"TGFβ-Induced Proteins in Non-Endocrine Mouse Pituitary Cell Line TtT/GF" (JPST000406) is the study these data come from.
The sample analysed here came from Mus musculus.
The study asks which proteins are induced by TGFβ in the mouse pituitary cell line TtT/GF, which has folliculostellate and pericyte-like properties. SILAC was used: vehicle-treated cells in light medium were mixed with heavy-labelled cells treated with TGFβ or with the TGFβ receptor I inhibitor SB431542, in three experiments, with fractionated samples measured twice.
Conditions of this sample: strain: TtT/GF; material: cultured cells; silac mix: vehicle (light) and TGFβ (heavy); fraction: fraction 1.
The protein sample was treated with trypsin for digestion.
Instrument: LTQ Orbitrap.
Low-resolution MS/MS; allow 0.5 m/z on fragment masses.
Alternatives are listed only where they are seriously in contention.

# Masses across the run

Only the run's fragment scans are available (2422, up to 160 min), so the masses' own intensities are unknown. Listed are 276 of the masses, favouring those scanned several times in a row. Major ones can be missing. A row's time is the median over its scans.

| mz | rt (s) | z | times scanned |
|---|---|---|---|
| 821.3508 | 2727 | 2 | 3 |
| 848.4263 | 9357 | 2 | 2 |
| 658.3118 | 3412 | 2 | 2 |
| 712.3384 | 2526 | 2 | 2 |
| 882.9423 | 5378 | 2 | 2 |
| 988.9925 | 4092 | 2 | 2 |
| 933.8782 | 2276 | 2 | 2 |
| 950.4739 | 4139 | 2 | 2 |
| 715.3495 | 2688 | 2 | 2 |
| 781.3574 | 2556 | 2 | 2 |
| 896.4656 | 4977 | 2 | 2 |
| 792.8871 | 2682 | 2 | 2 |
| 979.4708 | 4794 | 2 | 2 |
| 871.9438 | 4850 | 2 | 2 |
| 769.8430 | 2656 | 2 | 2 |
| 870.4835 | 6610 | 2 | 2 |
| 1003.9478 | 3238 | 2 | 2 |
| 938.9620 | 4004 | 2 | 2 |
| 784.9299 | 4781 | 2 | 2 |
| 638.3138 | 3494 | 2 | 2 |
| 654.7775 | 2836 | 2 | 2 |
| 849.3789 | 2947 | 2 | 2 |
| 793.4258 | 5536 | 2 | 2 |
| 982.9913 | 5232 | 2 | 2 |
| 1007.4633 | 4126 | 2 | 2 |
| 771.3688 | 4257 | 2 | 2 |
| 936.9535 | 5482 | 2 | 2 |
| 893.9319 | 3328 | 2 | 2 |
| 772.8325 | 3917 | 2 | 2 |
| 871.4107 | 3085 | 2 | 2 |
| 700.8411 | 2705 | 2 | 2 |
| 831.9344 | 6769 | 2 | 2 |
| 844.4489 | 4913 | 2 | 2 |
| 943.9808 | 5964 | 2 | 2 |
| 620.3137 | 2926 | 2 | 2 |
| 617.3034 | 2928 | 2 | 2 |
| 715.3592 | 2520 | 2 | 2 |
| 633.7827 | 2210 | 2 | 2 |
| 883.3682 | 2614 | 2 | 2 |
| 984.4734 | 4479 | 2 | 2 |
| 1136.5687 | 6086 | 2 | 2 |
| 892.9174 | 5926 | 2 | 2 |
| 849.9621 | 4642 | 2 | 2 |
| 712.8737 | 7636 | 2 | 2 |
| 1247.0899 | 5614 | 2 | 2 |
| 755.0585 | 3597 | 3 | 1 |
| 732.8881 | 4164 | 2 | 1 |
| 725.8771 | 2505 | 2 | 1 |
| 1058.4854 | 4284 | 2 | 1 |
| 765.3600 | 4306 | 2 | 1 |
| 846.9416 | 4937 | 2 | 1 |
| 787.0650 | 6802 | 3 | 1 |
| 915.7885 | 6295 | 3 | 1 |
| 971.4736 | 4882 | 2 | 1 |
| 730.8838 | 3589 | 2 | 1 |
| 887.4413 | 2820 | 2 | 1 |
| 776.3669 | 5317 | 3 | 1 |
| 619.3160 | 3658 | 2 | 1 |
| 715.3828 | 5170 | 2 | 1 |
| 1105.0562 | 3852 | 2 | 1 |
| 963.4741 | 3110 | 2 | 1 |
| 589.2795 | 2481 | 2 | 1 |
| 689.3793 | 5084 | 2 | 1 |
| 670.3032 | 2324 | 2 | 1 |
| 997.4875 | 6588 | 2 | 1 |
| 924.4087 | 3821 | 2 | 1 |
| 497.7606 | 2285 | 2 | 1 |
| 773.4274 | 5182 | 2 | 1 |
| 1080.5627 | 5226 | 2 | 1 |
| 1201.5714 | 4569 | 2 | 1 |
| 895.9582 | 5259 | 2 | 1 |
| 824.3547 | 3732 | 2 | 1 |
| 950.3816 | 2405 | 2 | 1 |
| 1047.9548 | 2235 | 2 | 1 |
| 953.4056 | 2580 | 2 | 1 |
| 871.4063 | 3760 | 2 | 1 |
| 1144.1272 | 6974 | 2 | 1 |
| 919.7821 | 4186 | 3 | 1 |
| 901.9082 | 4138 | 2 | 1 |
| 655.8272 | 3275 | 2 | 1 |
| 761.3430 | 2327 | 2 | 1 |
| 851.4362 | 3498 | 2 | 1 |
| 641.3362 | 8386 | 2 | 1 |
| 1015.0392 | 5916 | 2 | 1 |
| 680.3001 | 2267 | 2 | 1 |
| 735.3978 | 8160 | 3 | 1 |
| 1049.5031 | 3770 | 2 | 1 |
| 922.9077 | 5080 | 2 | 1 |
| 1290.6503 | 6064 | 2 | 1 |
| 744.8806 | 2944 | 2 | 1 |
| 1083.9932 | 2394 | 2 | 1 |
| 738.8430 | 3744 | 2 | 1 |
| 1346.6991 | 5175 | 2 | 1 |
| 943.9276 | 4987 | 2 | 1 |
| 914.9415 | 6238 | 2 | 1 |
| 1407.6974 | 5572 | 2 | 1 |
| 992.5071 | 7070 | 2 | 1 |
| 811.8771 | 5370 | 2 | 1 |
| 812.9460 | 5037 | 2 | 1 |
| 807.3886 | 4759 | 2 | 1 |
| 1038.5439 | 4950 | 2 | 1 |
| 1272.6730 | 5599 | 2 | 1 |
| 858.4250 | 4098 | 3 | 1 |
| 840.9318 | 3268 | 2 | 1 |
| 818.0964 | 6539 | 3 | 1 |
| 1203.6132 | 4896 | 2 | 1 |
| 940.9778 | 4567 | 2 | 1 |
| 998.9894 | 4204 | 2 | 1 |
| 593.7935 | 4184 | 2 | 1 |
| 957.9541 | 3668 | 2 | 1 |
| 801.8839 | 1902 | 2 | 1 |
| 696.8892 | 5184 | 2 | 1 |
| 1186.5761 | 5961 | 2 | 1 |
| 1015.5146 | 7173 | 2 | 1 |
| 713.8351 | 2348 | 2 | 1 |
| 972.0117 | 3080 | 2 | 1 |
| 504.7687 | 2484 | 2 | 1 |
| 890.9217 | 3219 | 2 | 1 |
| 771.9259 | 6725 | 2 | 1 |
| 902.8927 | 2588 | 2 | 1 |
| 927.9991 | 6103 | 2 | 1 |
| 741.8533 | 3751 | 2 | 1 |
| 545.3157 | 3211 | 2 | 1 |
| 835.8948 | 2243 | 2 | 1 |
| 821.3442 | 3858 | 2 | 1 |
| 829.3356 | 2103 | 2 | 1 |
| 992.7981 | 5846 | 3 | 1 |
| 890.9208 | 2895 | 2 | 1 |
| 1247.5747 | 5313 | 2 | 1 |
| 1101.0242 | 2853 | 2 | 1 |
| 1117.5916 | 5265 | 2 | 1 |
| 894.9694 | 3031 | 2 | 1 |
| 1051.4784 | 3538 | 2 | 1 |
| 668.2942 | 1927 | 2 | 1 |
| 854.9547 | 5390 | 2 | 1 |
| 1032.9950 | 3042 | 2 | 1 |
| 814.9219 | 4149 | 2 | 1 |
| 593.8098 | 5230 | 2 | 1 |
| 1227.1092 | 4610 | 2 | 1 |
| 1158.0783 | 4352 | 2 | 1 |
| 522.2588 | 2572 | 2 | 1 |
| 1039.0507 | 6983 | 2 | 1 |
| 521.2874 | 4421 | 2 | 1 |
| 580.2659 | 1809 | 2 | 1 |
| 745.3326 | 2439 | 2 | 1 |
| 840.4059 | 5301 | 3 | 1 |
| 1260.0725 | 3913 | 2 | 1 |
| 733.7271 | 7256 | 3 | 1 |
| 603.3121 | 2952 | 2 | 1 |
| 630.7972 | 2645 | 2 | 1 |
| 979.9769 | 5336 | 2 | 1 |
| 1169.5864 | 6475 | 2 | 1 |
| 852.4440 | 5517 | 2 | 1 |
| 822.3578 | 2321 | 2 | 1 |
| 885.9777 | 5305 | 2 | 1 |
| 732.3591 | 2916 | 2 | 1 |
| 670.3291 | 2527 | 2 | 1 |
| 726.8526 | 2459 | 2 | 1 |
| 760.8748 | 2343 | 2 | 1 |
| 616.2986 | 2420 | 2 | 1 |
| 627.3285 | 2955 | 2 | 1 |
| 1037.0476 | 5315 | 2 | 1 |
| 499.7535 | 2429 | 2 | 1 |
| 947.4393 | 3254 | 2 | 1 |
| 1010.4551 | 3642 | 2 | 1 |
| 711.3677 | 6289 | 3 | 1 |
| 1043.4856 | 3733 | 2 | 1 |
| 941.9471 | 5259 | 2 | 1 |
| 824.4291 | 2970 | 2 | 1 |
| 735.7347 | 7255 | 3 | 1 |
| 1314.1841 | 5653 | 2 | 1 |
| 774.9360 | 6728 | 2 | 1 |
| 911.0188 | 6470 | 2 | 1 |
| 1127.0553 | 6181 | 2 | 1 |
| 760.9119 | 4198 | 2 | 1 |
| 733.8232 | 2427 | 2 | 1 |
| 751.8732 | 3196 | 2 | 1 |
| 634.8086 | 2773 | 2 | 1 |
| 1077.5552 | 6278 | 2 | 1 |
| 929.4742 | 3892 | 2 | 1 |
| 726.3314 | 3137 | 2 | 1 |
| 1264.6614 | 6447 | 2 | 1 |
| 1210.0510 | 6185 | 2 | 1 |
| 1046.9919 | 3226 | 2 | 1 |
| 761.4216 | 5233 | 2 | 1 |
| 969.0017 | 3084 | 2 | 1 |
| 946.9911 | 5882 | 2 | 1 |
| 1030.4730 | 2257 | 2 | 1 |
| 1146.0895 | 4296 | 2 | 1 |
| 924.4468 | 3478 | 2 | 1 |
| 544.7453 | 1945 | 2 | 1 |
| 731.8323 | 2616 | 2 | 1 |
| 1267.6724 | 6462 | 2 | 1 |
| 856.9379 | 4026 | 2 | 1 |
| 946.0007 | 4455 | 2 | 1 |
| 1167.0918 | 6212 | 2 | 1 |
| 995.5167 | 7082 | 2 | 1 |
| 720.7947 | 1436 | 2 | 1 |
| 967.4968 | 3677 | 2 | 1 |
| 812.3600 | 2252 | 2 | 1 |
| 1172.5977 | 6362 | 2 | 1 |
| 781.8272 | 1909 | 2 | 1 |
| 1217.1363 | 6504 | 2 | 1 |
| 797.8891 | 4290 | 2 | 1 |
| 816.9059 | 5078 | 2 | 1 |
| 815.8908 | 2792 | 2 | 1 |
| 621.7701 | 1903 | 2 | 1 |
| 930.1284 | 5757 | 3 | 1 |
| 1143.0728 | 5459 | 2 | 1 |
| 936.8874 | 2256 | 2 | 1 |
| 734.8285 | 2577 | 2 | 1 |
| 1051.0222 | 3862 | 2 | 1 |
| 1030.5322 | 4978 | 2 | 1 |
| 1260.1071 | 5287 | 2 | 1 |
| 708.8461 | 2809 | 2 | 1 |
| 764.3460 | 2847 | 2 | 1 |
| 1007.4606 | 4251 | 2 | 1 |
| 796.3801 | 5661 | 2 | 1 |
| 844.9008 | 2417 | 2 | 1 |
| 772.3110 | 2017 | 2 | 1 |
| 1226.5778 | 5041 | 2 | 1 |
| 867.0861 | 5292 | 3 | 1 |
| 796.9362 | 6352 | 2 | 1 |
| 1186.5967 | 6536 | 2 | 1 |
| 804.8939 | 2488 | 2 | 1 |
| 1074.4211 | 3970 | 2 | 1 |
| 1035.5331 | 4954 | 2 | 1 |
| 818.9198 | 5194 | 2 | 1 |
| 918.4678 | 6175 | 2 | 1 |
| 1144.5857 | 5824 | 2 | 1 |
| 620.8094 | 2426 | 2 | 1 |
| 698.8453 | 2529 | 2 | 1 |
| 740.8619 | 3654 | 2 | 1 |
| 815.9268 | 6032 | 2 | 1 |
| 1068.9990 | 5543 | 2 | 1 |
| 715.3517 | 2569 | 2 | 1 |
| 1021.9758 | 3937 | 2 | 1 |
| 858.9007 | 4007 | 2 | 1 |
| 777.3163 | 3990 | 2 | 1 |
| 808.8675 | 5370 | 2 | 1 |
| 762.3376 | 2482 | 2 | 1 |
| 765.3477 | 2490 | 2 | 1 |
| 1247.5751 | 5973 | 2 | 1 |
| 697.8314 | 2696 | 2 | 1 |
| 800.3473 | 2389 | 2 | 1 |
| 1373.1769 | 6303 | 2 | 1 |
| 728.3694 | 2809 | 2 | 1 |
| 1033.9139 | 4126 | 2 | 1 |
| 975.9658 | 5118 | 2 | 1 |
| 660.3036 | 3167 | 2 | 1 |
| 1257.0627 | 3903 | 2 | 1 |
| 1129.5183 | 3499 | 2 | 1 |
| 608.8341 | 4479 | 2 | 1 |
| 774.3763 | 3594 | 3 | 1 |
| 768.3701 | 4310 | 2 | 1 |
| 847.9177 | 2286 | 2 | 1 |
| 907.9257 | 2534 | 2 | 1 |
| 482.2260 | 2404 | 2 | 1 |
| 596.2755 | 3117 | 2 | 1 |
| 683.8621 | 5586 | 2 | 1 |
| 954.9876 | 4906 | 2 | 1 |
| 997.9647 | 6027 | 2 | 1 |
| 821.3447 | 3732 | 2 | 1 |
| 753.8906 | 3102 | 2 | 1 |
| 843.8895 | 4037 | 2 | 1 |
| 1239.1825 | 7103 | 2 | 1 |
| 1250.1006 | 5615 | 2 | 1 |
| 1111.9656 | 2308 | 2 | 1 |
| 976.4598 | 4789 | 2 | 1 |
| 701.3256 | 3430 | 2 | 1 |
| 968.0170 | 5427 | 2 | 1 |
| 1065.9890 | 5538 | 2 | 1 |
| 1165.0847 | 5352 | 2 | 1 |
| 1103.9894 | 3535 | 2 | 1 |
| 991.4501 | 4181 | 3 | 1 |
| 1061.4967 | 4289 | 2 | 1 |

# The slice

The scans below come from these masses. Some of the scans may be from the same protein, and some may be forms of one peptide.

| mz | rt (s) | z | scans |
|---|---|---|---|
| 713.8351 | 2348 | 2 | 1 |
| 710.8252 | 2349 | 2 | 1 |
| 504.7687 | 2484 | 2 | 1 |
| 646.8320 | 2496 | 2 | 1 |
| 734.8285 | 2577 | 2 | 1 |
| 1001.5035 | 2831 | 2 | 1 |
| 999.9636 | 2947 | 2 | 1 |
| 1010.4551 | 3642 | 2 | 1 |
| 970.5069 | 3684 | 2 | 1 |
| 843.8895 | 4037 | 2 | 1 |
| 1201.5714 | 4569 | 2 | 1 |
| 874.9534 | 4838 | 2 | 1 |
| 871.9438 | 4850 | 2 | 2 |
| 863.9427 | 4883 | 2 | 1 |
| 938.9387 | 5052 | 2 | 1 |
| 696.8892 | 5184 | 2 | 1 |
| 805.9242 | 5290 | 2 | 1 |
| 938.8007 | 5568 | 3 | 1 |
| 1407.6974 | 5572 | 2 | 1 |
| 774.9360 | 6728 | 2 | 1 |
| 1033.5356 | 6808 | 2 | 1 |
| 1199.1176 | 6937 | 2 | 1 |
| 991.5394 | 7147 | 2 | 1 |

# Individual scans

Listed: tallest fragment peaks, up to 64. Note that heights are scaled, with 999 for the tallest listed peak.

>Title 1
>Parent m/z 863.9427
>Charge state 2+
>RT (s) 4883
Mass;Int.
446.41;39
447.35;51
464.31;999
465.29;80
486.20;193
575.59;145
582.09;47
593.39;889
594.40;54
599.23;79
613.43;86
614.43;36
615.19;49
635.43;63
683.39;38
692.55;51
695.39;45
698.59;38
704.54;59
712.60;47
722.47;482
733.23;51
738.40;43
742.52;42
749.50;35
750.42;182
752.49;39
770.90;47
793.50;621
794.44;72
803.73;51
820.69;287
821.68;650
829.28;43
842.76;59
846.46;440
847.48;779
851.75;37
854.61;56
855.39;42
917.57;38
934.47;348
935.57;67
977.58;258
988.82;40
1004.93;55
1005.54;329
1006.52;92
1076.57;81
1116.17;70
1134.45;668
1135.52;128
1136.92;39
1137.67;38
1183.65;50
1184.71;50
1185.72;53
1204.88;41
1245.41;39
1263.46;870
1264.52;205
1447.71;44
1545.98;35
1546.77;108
Best match: DMLYQVLAAEEPSVR[+6.0201] (99%)
Annotation: 464.31 y(4) | 593.39 y(5) | 847.48 y(8)-17 | 1134.45 b(10) | 793.50 y(7) | 722.47 y(6) | 846.46 b(7)-17 or y(8)-18 | 934.47 b(8) | 1005.54 b(9) | 977.58 y(9) | 750.42 b(6) | 1135.52 b(10) 13C | 1546.77 b(14) | 1006.52 b(9) 13C | 1076.57 y(10) | 465.29 y(4) 13C | 794.44 y(7) 13C | 935.57 b(8) 13C | 594.40 y(5) 13C | 447.35 y(4)-17 | 1447.71 b(13) | 917.57 b(8)-17

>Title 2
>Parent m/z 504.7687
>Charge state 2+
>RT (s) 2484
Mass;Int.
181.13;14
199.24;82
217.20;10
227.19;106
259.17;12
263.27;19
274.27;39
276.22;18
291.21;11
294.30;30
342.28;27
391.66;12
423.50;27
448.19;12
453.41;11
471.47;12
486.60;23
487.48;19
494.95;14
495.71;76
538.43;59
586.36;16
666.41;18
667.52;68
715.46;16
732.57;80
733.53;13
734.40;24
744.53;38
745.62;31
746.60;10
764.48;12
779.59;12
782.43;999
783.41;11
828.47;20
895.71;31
Best match: LLDEDEIR[+6.0201] (99%)
Annotation: 782.43 y(6) | 227.19 b(2) | 199.24 a(2) | 495.71 precursor-18(2+) | 667.52 y(5) | 538.43 y(4) | 895.71 y(7) | 294.30 y(2) | 342.28 b(3) | 423.50 y(3) | 783.41 y(6) 13C

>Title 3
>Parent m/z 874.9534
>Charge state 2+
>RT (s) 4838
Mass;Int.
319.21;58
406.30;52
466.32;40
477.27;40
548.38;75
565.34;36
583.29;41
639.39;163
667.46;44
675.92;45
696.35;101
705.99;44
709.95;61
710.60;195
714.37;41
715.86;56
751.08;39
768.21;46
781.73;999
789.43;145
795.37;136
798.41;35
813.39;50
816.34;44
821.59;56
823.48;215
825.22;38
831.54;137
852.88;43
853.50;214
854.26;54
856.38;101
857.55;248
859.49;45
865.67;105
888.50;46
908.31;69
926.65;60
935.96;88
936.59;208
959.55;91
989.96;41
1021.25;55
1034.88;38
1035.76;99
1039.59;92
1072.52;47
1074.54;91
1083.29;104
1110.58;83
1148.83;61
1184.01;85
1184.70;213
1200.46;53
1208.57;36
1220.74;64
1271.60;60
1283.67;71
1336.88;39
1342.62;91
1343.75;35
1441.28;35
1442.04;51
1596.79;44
Best match: EQDDLLVLLADQDQK[+6.0201] (99%)
Annotation: 823.48 y(7) | 936.59 y(8) | 710.60 y(6) | 639.39 y(5) | 795.37 b(7)-18 | 696.35 b(6)-18 | 1035.76 y(9) | 1039.59 b(9) | 1110.58 b(10) | 1148.83 y(10) | 926.65 b(8) | 813.39 b(7) | 1596.79 b(14) | 583.29 b(5)-18 | 714.37 b(6) | 1208.57 b(11)-17

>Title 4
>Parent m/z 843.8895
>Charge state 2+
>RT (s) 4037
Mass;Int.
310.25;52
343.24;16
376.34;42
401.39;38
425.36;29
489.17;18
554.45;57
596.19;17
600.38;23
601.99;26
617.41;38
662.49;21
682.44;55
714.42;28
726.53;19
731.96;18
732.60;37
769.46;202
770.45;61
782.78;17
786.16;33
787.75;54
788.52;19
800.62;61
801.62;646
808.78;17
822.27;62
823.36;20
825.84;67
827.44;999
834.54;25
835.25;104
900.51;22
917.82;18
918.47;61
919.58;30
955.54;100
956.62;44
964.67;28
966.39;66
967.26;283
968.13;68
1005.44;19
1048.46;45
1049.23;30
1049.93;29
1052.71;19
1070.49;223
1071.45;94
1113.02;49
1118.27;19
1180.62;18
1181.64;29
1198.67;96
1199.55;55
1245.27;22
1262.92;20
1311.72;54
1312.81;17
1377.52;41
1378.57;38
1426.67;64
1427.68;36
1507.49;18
Best match: IFDLQDWSQEDER[+6.0201] (99%)
Annotation: 1070.49 y(8) | 769.46 y(6) | 835.25 precursor-18(2+) | 955.54 y(7) | 1198.67 y(9) | 1071.45 y(8) 13C | 1426.67 y(11) | 918.47 b(7) | 770.45 y(6) 13C | 554.45 y(4) | 1199.55 y(9) 13C | 682.44 y(5) | 1311.72 y(10) | 310.25 y(2) | 956.62 y(7) 13C | 376.34 b(3) | 617.41 b(5) | 732.60 b(6) | 1427.68 y(11) 13C | 919.58 b(7) 13C | 1181.64 y(9)-17 | 425.36 y(3) | 714.42 b(6)-18 | 600.38 b(5)-17 | 900.51 b(7)-18 | 1180.62 y(9)-18 | 1312.81 y(10) 13C

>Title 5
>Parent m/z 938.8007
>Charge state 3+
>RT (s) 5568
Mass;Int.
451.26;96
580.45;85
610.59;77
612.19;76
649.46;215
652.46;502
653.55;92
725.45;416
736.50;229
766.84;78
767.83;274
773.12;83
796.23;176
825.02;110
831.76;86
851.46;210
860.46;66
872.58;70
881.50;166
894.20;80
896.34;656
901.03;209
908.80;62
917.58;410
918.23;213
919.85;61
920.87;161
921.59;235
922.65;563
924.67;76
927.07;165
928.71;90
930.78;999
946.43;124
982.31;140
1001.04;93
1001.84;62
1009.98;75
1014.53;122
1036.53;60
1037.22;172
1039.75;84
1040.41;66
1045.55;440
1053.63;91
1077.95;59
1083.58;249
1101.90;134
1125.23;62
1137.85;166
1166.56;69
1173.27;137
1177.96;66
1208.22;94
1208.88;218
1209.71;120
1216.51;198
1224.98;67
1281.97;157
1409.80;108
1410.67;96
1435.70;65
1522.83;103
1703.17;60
Best match: VEQIAAIAQELNELDYYDSPSVNAR[+6.0201] (99%)
Annotation: 1045.55 y(18)(2+) | 725.45 b(7) | 767.83 y(13)(2+) | 1083.58 b(19)(2+) | 736.50 y(7) | 649.46 y(6) | 851.46 y(8) | 901.03 b(16)(2+) | 881.50 y(15)(2+) | 1137.85 y(20)(2+) | 1281.97 b(23)(2+) | 1173.27 y(21)(2+) | 1101.90 y(19)(2+) | 946.43 y(16)(2+) | 1014.53 y(9) | 825.02 y(14)(2+) | 1409.80 b(13) | 1522.83 b(14) | 1410.67 b(13) 13C | 1001.04 y(17)-18(2+) | 1053.63 b(10) | 924.67 b(9) | 612.19 b(6) | 1009.98 y(17)(2+) | 872.58 y(15)-18(2+) | 1224.98 b(22)(2+) | 1040.41 b(18)(2+)

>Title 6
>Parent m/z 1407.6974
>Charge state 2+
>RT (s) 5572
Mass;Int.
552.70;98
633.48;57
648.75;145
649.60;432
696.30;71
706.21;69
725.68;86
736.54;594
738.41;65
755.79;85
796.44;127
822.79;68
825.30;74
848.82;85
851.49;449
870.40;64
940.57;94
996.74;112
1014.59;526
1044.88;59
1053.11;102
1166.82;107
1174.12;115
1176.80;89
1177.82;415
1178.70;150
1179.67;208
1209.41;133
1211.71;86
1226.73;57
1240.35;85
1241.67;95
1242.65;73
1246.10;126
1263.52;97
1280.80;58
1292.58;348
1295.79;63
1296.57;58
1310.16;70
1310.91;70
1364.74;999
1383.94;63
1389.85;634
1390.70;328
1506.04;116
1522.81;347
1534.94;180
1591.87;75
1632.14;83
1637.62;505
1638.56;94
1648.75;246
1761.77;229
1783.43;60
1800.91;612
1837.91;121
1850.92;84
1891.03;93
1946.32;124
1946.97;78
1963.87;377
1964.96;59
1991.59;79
The same neutral mass as scan 5, in a different charge state and at about the same time. Recurring here: that scan's b(7), b(14), y(6), y(7), y(8) and y(9).
Best match: VEQIAAIAQELNELDYYDSPSVNAR[+6.0201] (99%)
Annotation: 1800.91 b(16) | 736.54 y(7) | 1014.59 y(9) | 1637.62 b(15) | 851.49 y(8) | 649.60 y(6) | 1177.82 y(10) | 1963.87 b(17) | 1292.58 y(11) | 1522.81 b(14) | 1648.75 y(14) | 1761.77 y(15) | 1534.94 y(13) | 1178.70 y(10) 13C | 796.44 b(8) | 1166.82 b(11) | 1263.52 b(12)-17 | 1638.56 b(15) 13C | 1891.03 y(16) | 725.68 b(7) | 1946.97 b(17)-17 | 1964.96 b(17) 13C | 1280.80 b(12)

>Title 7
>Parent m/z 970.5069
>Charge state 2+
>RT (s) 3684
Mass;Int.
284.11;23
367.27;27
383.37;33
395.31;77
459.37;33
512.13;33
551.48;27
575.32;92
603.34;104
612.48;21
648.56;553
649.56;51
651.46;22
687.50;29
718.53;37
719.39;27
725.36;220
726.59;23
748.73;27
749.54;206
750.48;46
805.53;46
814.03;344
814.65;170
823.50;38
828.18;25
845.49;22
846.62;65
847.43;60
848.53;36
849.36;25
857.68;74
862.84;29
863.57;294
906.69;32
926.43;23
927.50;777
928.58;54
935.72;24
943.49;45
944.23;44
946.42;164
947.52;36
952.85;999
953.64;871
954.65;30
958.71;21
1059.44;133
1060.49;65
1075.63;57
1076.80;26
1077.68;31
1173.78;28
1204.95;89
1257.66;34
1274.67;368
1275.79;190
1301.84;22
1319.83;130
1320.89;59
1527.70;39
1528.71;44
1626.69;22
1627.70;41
Best match: EPSPPIDEVINTPGVVDR[+6.0201] (99%)
Annotation: 648.56 y(6) | 1274.67 b(12)-18 | 814.03 y(15)(2+) | 863.57 y(8) | 749.54 y(7) | 1275.79 b(12)-18 13C | 946.42 b(9)-18 | 1319.83 y(12) | 603.34 b(6)-18 | 1204.95 y(11) | 395.31 y(3) | 857.68 y(16)(2+) | 846.62 y(8)-17 | 1320.89 y(12) 13C | 1075.63 y(10) | 649.56 y(6) 13C | 750.48 y(7) 13C | 718.53 b(7)-18 | 947.52 b(9)-18 13C | 383.37 a(4) | 1077.68 b(10) | 1173.78 b(11)-18 | 551.48 y(5) | 1076.80 y(10) 13C | 1301.84 y(12)-18 | 845.49 y(8)-18 | 958.71 y(9)-18

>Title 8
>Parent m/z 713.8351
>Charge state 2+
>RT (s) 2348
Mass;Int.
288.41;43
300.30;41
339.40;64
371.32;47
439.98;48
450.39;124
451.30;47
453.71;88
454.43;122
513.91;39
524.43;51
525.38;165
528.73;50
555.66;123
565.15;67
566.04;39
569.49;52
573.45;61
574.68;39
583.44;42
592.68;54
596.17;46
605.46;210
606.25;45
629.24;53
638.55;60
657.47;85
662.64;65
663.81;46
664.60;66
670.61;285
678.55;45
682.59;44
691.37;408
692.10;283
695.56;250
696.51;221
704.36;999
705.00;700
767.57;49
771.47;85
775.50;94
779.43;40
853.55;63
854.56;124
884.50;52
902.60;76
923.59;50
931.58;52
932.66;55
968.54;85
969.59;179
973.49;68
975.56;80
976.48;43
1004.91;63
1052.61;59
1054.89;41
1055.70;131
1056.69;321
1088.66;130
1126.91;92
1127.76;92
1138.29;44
Best match: LGEASDSELADADK[+6.0201] (99%)
Annotation: 704.36 precursor-18(2+) | 1056.69 y(10) | 969.59 y(9) | 525.38 y(5) | 1088.66 b(11) | 854.56 y(8) | 555.66 y(11)-18(2+) | 454.43 y(4) | 1127.76 y(11) | 657.47 y(13)(2+) | 771.47 b(8)-18 | 902.60 b(9) | 973.49 b(10) | 339.40 y(3) | 573.45 b(6) | 638.55 y(6) | 884.50 b(9)-18 | 767.57 y(7) | 371.32 b(4) | 300.30 b(3)

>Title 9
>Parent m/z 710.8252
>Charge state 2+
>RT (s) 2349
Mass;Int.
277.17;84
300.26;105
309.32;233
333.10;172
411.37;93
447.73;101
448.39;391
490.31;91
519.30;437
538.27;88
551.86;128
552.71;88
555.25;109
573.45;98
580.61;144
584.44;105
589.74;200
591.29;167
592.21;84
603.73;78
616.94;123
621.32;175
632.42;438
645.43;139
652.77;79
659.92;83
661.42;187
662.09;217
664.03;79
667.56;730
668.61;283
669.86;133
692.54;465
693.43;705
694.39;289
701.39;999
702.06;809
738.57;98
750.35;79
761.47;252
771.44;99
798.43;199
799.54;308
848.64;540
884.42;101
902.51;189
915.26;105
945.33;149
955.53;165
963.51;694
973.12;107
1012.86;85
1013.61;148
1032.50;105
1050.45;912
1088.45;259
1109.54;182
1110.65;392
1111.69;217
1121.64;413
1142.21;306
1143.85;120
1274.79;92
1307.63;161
Compared with scan 8, this peptide measures about 6.02 Da lighter. The peaks in common include that scan's b(3), b(6), b(9) and b(11). Moved by the same mass: scan 8's y(4) to 448.39, y(5) to 519.30, y(6) to 632.42, y(7) to 761.47, y(8) to 848.64.
Best match: LGEASDSELADADK (99%)
Annotation: 701.39 precursor-18(2+) | 1050.45 y(10) | 963.51 y(9) | 848.64 y(8) | 632.42 y(6) | 519.30 y(5) | 1121.64 y(11) | 448.39 y(4) | 1088.45 b(11) | 761.47 y(7) | 902.51 b(9) | 955.53 b(10)-18 | 1307.63 y(13) | 555.25 b(6)-18 | 1032.50 y(10)-18 | 300.26 b(3) | 884.42 b(9)-18 | 771.44 b(8)-18 | 573.45 b(6)

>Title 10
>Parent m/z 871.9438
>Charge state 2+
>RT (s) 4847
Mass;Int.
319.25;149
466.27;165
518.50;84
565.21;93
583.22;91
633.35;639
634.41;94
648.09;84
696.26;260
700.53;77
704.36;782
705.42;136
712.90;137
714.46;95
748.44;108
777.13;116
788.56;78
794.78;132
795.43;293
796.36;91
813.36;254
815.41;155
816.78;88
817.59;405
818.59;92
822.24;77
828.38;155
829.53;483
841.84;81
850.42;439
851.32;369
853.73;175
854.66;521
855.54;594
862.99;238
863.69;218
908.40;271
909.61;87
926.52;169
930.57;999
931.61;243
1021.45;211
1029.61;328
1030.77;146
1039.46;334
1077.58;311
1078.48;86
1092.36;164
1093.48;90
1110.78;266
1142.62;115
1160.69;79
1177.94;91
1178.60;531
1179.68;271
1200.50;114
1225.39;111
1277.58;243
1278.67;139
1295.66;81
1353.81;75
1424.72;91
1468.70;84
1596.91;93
Relative to scan 3, the neutral mass is about 6.02 Da lighter. The peaks in common include that scan's b(6), b(7), b(8), b(9), b(10) and b(14). Moved by the same mass: scan 3's y(5) to 633.35, y(6) to 704.36, y(7) to 817.59, y(8) to 930.57, y(9) to 1029.61.
Best match: EQDDLLVLLADQDQK (99%)
Annotation: 930.57 y(8) | 704.36 y(6) | 633.35 y(5) | 817.59 y(7) | 1039.46 b(9) | 1029.61 y(9) | 795.43 b(7)-18 | 908.40 b(8)-18 | 1110.78 b(10) | 696.26 b(6)-18 | 813.36 b(7) | 931.61 y(8) 13C | 862.99 precursor-18(2+) | 926.52 b(8) | 1030.77 y(9) 13C | 705.42 y(6) 13C | 1142.62 y(10) | 714.46 b(6) | 634.41 y(5) 13C | 1596.91 b(14) | 818.59 y(7) 13C | 583.22 b(5)-18 | 796.36 b(7)-18 13C | 1468.70 b(13) | 518.50 y(4)

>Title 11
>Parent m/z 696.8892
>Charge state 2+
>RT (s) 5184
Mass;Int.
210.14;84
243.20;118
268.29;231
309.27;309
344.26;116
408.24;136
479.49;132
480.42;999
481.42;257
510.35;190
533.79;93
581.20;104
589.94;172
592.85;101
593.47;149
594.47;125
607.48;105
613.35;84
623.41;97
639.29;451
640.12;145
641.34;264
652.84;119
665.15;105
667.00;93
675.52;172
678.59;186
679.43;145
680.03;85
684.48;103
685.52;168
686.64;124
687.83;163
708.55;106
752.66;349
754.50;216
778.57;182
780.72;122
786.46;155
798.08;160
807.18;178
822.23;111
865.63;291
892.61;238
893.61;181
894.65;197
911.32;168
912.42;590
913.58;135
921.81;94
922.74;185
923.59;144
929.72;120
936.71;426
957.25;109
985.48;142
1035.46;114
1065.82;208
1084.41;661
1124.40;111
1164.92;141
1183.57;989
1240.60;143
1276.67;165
Best match: DVIEEVTQAVVGK[+6.0201] (99%)
Annotation: 1183.57 b(11) | 1084.41 b(10) | 639.29 y(12)(2+) | 936.71 y(9) | 309.27 y(3) | 1065.82 y(10) | 589.94 y(11)(2+) | 685.52 b(6) | 687.83 precursor-18(2+) | 786.46 b(7) | 1240.60 b(12) | 985.48 b(9) | 408.24 y(4) | 479.49 y(5) | 708.55 y(7) | 607.48 y(6) | 210.14 y(2)

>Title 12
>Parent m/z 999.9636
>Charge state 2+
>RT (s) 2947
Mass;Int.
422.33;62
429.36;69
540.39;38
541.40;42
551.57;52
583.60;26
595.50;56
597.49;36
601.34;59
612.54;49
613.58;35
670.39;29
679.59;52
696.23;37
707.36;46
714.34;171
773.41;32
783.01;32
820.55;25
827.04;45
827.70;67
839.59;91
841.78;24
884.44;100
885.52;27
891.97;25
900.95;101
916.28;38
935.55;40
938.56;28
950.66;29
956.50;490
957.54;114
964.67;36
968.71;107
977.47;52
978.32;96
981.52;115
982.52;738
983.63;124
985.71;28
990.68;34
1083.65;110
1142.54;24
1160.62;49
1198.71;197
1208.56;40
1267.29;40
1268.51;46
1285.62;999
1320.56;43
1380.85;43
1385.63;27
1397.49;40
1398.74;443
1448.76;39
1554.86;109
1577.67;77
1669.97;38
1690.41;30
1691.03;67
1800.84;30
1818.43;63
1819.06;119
Best match: VVMDGVISDDEC[+57.0215]QELQR[+6.0201] (99%)
Annotation: 1285.62 y(10) | 1398.74 y(11) | 1198.71 y(9) | 714.34 b(7) | 1819.06 b(16) | 1083.65 y(8) | 1554.86 y(13) | 968.71 y(7) | 900.95 y(15)(2+) | 839.59 y(6) | 1577.67 b(14) | 1691.03 b(15) | 422.33 y(3) | 601.34 b(6) | 679.59 y(5) | 551.57 y(4) | 1160.62 b(11) | 1320.56 b(12) | 1380.85 y(11)-18 | 1448.76 b(13) | 1669.97 y(14) | 583.60 b(6)-18 | 1142.54 b(11)-18

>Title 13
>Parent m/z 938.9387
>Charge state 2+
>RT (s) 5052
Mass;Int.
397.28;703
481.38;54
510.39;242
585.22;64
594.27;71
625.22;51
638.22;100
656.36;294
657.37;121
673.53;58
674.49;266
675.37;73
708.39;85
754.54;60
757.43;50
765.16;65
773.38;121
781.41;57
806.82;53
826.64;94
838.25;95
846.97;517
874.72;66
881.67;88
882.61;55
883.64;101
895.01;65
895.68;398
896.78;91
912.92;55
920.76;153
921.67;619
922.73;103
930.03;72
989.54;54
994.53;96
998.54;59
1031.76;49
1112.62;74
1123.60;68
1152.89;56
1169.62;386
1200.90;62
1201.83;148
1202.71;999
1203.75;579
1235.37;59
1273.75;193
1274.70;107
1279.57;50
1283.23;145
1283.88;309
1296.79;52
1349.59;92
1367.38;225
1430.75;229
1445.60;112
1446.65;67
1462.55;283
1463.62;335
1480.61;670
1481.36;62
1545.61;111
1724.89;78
Best match: ALFDFNGNDEEDLPFK[+6.0201] (99%)
Annotation: 397.28 y(3) | 1480.61 b(13) | 846.97 y(14)(2+) | 1169.62 y(10) | 1463.62 b(13)-17 | 1283.88 y(11) | 1462.55 b(13)-18 | 510.39 y(4) | 1430.75 y(12) | 1367.38 b(12) | 773.38 y(13)(2+) | 1545.61 y(13) | 883.64 y(7) | 994.53 b(9) | 1349.59 b(12)-18 | 708.39 b(6) | 1724.89 b(15) | 1112.62 y(9) | 930.03 precursor-18(2+) | 594.27 b(5) | 1123.60 b(10) | 585.22 y(10)(2+) | 754.54 y(6) | 1235.37 b(11)-17 | 998.54 y(8) | 625.22 y(5)

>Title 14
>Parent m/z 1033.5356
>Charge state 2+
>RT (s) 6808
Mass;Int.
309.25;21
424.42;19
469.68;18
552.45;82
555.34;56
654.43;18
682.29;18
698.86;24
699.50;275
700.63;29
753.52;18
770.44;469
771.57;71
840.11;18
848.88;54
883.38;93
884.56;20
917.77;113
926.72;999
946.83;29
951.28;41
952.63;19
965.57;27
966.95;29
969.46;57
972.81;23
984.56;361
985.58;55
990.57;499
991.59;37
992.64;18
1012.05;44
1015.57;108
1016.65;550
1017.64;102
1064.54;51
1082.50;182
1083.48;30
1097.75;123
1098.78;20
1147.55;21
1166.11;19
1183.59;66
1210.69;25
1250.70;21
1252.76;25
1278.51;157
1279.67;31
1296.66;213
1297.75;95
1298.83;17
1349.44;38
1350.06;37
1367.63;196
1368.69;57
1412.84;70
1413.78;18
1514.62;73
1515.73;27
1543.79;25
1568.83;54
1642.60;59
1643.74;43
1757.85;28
Best match: DVPWGVDSLITLAFQDQR[+6.0201] (99%)
Annotation: 926.72 y(16)(2+) | 770.44 y(6) | 984.56 y(8) | 699.50 y(5) | 1296.66 b(12) | 1367.63 b(13) | 1082.50 b(10) | 1278.51 b(12)-18 | 1097.75 y(9) | 917.77 y(16)-18(2+) | 883.38 y(7) | 552.45 y(4) | 1514.62 b(14) | 771.57 y(6) 13C | 1412.84 y(12) | 1183.59 b(11) | 1368.69 b(13) 13C | 969.46 b(9) | 555.34 b(5) | 985.58 y(8) 13C | 1568.83 y(14) | 1064.54 b(10)-18 | 951.28 b(9)-18 | 1083.48 b(10) 13C | 700.63 y(5) 13C | 1757.85 b(16) | 1515.73 b(14) 13C | 1210.69 y(10) | 309.25 y(2) | 1098.78 y(9) 13C | 884.56 y(7) 13C | 1413.78 y(12) 13C | 654.43 b(6)

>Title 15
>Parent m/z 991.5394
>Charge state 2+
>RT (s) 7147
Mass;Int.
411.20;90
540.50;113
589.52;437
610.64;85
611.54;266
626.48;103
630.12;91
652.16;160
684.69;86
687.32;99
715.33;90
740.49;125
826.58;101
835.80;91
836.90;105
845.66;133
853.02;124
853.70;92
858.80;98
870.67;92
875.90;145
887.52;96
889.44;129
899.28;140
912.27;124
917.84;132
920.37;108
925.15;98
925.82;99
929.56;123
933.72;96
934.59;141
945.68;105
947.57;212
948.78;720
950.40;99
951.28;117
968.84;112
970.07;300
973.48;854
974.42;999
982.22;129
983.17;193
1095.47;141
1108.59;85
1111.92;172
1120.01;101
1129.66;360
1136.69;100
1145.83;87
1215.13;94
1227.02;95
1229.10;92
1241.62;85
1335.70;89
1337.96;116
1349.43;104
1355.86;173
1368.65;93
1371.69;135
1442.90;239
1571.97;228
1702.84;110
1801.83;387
Best match: DDIGIILINQYIAEMVR[+6.0201] (99%)
Annotation: 1801.83 b(16) | 1129.66 y(9) | 611.54 y(5) | 1442.90 b(13) | 1571.97 b(14) | 1355.86 y(11) | 1371.69 b(12) | 740.49 b(7) | 540.50 y(4) | 1702.84 b(15) | 887.52 y(7) | 853.70 b(8) | 411.20 y(3) | 1241.62 b(11)-17

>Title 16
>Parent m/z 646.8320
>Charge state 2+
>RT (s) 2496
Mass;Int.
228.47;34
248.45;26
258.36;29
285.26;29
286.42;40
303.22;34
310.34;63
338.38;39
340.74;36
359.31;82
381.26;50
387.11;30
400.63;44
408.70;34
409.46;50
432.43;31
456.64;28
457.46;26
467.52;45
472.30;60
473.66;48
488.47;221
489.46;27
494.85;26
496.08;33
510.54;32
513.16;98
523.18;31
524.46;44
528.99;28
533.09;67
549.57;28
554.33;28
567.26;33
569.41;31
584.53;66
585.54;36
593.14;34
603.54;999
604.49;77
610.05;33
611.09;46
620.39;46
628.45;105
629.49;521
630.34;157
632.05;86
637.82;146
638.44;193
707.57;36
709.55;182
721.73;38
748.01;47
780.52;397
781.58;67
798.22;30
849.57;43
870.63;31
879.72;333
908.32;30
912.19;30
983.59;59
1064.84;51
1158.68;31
Best match: DLGQVAAQEAER[+6.0201] (99%)
Annotation: 780.52 y(7) | 879.72 y(8) | 709.55 y(6) | 637.82 precursor-18(2+) | 513.16 b(5) | 781.58 y(7) 13C | 584.53 b(6) | 310.34 y(2) | 983.59 b(10) | 381.26 y(3) | 620.39 y(5)-18 | 286.42 b(3) | 510.54 y(4) | 258.36 a(3)

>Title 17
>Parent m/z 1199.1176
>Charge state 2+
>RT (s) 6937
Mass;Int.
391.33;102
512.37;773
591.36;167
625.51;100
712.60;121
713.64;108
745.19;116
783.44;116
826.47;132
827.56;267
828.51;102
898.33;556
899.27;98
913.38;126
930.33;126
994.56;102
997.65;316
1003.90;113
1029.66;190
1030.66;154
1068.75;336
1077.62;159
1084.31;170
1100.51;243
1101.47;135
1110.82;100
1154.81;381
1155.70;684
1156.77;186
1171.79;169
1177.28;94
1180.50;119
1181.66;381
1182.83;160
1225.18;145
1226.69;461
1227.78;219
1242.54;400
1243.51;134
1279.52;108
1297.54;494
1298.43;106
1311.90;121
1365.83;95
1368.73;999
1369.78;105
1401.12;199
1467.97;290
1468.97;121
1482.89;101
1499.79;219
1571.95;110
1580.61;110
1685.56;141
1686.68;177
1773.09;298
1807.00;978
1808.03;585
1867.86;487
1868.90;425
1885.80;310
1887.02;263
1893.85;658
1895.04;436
Best match: NEFLSPELVAAASAVADSLPFDK[+6.0201] (99%)
Annotation: 1368.73 y(14) | 1807.00 y(18) | 512.37 y(4) | 1155.70 y(11) | 1893.85 y(19) | 1808.03 y(18) 13C | 898.33 y(8) | 1297.54 y(13) | 1226.69 y(12) | 1895.04 y(19) 13C | 1242.54 b(12) | 1068.75 y(10) | 997.65 y(9) | 1885.80 b(19) | 1773.09 b(18) | 1467.97 y(15) | 827.56 y(7) | 1100.51 b(10) | 1499.79 b(15) | 1227.78 y(12) 13C | 1029.66 b(9) | 1156.77 y(11) 13C | 1171.79 b(11) | 591.36 b(5) | 1077.62 y(21)(2+) | 1030.66 b(9) 13C | 1101.47 b(10) 13C | 1243.51 b(12) 13C | 930.33 b(8) | 913.38 b(8)-17 | 1468.97 y(15) 13C | 712.60 y(6) | 1298.43 y(13) 13C | 1369.78 y(14) 13C | 828.51 y(7) 13C | 391.33 b(3) | 1482.89 b(15)-17 | 625.51 y(5) | 899.27 y(8) 13C

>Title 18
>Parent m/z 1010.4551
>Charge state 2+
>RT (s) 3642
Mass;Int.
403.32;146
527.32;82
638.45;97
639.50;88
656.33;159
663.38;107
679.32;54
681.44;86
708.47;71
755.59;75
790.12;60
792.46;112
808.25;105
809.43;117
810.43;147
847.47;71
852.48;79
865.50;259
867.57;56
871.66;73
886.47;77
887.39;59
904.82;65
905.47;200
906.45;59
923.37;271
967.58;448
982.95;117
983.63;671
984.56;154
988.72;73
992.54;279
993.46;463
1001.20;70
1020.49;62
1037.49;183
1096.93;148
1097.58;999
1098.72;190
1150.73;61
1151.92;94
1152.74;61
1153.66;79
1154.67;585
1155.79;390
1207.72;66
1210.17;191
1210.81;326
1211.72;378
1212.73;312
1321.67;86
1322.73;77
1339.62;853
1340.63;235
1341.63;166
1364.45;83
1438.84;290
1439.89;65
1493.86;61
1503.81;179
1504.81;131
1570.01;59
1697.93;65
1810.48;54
Best match: YDATMVEINPMVEDSDGK[+6.0201] (99%)
Annotation: 1097.58 y(10) | 1339.62 y(12) | 983.63 y(9) | 1210.81 y(11) | 1438.84 y(13) | 923.37 b(8) | 1340.63 y(12) 13C | 905.47 b(8)-18 | 1098.72 y(10) 13C | 1037.49 b(9) | 656.33 y(6) | 984.56 y(9) 13C | 810.43 b(7) | 792.46 b(7)-18 | 663.38 b(6)-18 | 638.45 y(6)-18 | 681.44 b(6) | 1321.67 y(12)-18 | 1364.45 b(12) | 527.32 y(5) | 886.47 y(8) | 755.59 y(7) | 871.66 y(16)(2+) | 1439.89 y(13) 13C | 1020.49 b(9)-17 | 1493.86 b(13) | 906.45 b(8)-18 13C | 1570.01 y(14)

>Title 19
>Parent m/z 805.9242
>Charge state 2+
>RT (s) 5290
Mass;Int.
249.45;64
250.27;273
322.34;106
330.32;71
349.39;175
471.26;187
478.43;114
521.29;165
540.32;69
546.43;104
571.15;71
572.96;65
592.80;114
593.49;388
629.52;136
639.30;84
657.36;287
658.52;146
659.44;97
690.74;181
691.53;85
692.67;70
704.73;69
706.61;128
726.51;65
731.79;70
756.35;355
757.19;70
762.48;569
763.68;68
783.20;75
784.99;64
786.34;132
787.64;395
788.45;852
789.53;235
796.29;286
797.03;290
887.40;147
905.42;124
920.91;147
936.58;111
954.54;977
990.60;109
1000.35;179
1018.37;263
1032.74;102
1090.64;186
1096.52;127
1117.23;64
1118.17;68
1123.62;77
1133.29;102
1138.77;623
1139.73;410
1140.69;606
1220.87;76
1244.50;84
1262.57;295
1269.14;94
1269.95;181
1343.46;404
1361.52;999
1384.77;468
Best match: LLDEWFTLDEVPK[+6.0201] (99%)
Annotation: 1361.52 b(11) | 954.54 y(8) | 1140.69 y(9) | 1384.77 y(11) | 593.49 y(5) | 1262.57 b(10) | 797.03 precursor-18(2+) | 657.36 b(5) | 250.27 y(2) | 1018.37 b(8) | 471.26 b(4) | 1269.95 y(10) | 349.39 y(3) | 887.40 b(7)-18 | 658.52 b(5) 13C | 629.52 a(5) | 786.34 b(6)-18 | 706.61 y(6) | 905.42 b(7) | 478.43 y(4) | 936.58 y(8)-18 | 990.60 a(8) | 1244.50 b(10)-18 | 639.30 b(5)-18 | 1123.62 y(9)-17 | 571.15 y(9)(2+)

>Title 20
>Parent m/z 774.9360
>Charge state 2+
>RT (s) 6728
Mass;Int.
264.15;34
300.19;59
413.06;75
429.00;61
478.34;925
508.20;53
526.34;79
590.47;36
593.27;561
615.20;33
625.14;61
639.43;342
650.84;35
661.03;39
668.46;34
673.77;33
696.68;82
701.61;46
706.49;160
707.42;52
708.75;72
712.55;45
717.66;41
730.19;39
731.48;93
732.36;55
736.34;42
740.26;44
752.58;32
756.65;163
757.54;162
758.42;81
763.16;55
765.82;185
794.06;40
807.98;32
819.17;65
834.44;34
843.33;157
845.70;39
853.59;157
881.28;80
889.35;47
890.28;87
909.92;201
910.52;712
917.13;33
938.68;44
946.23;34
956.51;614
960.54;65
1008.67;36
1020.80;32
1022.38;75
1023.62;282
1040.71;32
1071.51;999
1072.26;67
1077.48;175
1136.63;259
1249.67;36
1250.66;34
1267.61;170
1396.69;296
Best match: DLAILLGM[+15.9949]LDPVEK[+6.0201] (99%)
Annotation: 1071.51 b(10) | 478.34 y(4) | 910.52 y(8) | 956.51 b(9) | 593.27 y(5) | 639.43 b(6) | 1396.69 b(13) | 1023.62 y(9) | 1136.63 y(10) | 765.82 precursor-18(2+) | 1267.61 b(12) | 706.49 y(6) | 853.59 y(7) | 843.33 b(8) | 696.68 b(7) | 526.34 b(5) | 413.06 b(4) | 300.19 b(3) | 508.20 b(5)-18 | 707.42 y(6) 13C | 938.68 b(9)-18 | 717.66 y(13)(2+) | 661.03 y(12)(2+) | 668.46 a(7) | 264.15 y(2)-18

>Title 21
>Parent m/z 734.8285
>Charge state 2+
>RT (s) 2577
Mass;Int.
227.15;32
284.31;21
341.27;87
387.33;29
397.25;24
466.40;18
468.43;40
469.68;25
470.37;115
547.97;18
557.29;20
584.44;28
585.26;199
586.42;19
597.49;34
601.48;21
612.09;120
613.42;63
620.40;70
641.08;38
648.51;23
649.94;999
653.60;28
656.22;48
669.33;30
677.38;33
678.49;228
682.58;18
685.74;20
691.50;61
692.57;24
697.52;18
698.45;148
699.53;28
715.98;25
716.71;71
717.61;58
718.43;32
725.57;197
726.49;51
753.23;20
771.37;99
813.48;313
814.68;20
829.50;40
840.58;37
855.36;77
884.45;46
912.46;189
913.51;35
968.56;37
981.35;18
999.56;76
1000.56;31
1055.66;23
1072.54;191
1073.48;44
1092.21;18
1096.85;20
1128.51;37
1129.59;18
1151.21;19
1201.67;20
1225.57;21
Best match: IGPEC[+57.0215]VDIDEC[+57.0215]R[+6.0201] (99%)
Annotation: 649.94 y(10)(2+) | 813.48 y(6) | 678.49 y(11)(2+) | 585.26 y(4) | 725.57 precursor-18(2+) | 1072.54 y(8) | 912.46 y(7) | 698.45 y(5) | 470.37 y(3) | 771.37 b(7) | 341.27 y(2) | 999.56 b(9) | 884.45 b(8) | 1073.48 y(8) 13C | 1128.51 b(10) | 913.51 y(7) 13C | 1000.56 b(9) 13C | 699.53 y(5) 13C | 397.25 b(4) | 601.48 y(9)(2+) | 557.29 b(5) | 586.42 y(4) 13C | 1129.59 b(10) 13C

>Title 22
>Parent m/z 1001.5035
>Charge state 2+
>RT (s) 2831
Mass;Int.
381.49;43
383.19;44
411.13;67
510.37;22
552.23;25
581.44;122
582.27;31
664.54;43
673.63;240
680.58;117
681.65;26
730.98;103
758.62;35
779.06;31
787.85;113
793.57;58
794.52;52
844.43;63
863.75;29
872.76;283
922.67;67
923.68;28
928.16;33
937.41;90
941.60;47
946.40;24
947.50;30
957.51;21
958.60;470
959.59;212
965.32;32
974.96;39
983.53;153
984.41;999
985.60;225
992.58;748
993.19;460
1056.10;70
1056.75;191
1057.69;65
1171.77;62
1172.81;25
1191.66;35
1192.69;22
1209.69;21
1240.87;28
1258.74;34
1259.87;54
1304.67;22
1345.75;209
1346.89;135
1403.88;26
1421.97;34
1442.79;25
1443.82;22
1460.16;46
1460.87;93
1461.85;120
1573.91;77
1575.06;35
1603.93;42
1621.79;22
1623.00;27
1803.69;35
Best match: EEGIIDSSDK[+6.0201]EIVAEAER[+6.0201] (99%)
Annotation: 992.58 precursor-18(2+) | 872.76 y(16)(2+) | 673.63 y(12)(2+) | 1345.75 y(12) | 1056.75 y(9) | 1346.89 y(12) 13C | 581.44 y(5) | 680.58 y(6) | 787.85 y(14)(2+) | 730.98 y(13)(2+) | 1460.87 y(13) | 937.41 y(17)(2+) | 1573.91 y(14) | 922.67 y(8) | 1057.69 y(9) 13C | 1171.77 y(10) | 793.57 y(7) | 381.49 y(3) | 1603.93 b(15)-18 | 1575.06 y(14) 13C | 1191.66 b(11)-18 | 1258.74 y(11) | 1421.97 b(13) | 582.27 y(5) 13C | 923.68 y(8) 13C | 1240.87 y(11)-18 | 1403.88 b(13)-18 | 681.65 y(6) 13C | 1172.81 y(10) 13C | 1442.79 y(13)-18 | 946.40 b(9) | 1304.67 b(12)-18 | 510.37 y(4) | 1621.79 b(15) | 1209.69 b(11)

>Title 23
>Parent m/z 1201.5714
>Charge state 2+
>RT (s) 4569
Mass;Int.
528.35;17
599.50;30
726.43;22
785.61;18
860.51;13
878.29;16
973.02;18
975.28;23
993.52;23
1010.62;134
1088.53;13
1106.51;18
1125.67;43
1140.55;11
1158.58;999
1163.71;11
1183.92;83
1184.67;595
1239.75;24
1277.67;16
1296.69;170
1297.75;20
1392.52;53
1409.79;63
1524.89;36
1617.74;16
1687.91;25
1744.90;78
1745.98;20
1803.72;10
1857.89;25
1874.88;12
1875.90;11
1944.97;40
Best match: AC[+57.0215]LISLGYDIGNDPQGEAEFAR[+6.0201] (99%)
Annotation: 1296.69 y(12) | 1010.62 y(9) | 1744.90 y(16) | 1409.79 y(13) | 1125.67 y(10) | 1944.97 y(18) | 1524.89 y(14) | 599.50 y(5) | 1687.91 y(15) | 1239.75 y(11) | 1297.75 y(12) 13C | 1745.98 y(16) 13C | 528.35 y(4) | 1277.67 b(12) | 860.51 b(8)-18 | 1874.88 b(18) | 1875.90 b(18) 13C | 1163.71 b(11)

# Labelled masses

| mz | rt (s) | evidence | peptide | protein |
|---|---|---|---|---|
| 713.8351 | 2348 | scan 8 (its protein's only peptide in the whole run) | LGEASDSELADADK[+6.0201] | Cep170 (rests on one peptide) |
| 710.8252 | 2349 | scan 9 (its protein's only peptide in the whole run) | LGEASDSELADADK | Cep170 (rests on one peptide) |
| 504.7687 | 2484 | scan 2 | LLDEDEIR[+6.0201] | Htatsf1 |
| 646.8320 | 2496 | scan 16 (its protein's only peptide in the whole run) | DLGQVAAQEAER[+6.0201] | Mri1 (rests on one peptide) |
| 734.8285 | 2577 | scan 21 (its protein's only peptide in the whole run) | IGPEC[+57.0215]VDIDEC[+57.0215]R[+6.0201] | Efemp2 (rests on one peptide) |
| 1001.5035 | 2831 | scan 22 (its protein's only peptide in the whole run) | EEGIIDSSDK[+6.0201]EIVAEAER[+6.0201] | Eif5 (rests on one peptide) |
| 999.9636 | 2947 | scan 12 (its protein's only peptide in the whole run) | VVMDGVISDDEC[+57.0215]QELQR[+6.0201] | P3h1 (rests on one peptide) |
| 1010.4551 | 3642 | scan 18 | YDATMVEINPMVEDSDGK[+6.0201] | Sucla2 |
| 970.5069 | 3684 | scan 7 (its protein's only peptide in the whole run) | EPSPPIDEVINTPGVVDR[+6.0201] | Kpna6 (rests on one peptide) |
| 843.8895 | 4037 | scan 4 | IFDLQDWSQEDER[+6.0201] | Sucla2 |
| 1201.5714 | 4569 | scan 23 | AC[+57.0215]LISLGYDIGNDPQGEAEFAR[+6.0201] | Actn1 |
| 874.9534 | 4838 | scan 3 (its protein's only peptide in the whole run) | EQDDLLVLLADQDQK[+6.0201] | Uso1 (rests on one peptide) |
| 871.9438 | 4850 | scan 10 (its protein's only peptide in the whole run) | EQDDLLVLLADQDQK | Uso1 (rests on one peptide) |
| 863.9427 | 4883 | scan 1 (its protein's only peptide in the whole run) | DMLYQVLAAEEPSVR[+6.0201] | Spr (rests on one peptide) |
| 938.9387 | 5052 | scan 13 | ALFDFNGNDEEDLPFK[+6.0201] | Crk |
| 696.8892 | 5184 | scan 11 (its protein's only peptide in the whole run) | DVIEEVTQAVVGK[+6.0201] | Golgb1 (rests on one peptide) |
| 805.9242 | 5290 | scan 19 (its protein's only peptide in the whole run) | LLDEWFTLDEVPK[+6.0201] | Esyt2 (rests on one peptide) |
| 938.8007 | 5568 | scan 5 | VEQIAAIAQELNELDYYDSPSVNAR[+6.0201] | Actn1 |
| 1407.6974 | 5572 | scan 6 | VEQIAAIAQELNELDYYDSPSVNAR[+6.0201] | Actn1 |
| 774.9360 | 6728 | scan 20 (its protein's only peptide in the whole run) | DLAILLGM[+15.9949]LDPVEK[+6.0201] | Prdx6 (rests on one peptide) |
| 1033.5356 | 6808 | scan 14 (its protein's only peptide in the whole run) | DVPWGVDSLITLAFQDQR[+6.0201] | Fscn1 (rests on one peptide) |
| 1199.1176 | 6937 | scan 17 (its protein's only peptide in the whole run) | NEFLSPELVAAASAVADSLPFDK[+6.0201] | Mrps31 (rests on one peptide) |
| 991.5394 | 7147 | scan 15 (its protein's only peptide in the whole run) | DDIGIILINQYIAEMVR[+6.0201] | Atp6v1f (rests on one peptide) |

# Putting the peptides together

- Scans 4 and 18: 2 peptides of Succinate--CoA ligase [ADP-forming] subunit beta, mitochondrial (Sucla2, Q9Z2I9). These scans cover residues 250-267 and 288-300 of its 463 residues.
- Scans 5, 6 and 23: 2 peptides of Alpha-actinin-1 (Actn1, Q7TPR4). These scans cover residues 451-475 and 773-794 of its 892 residues.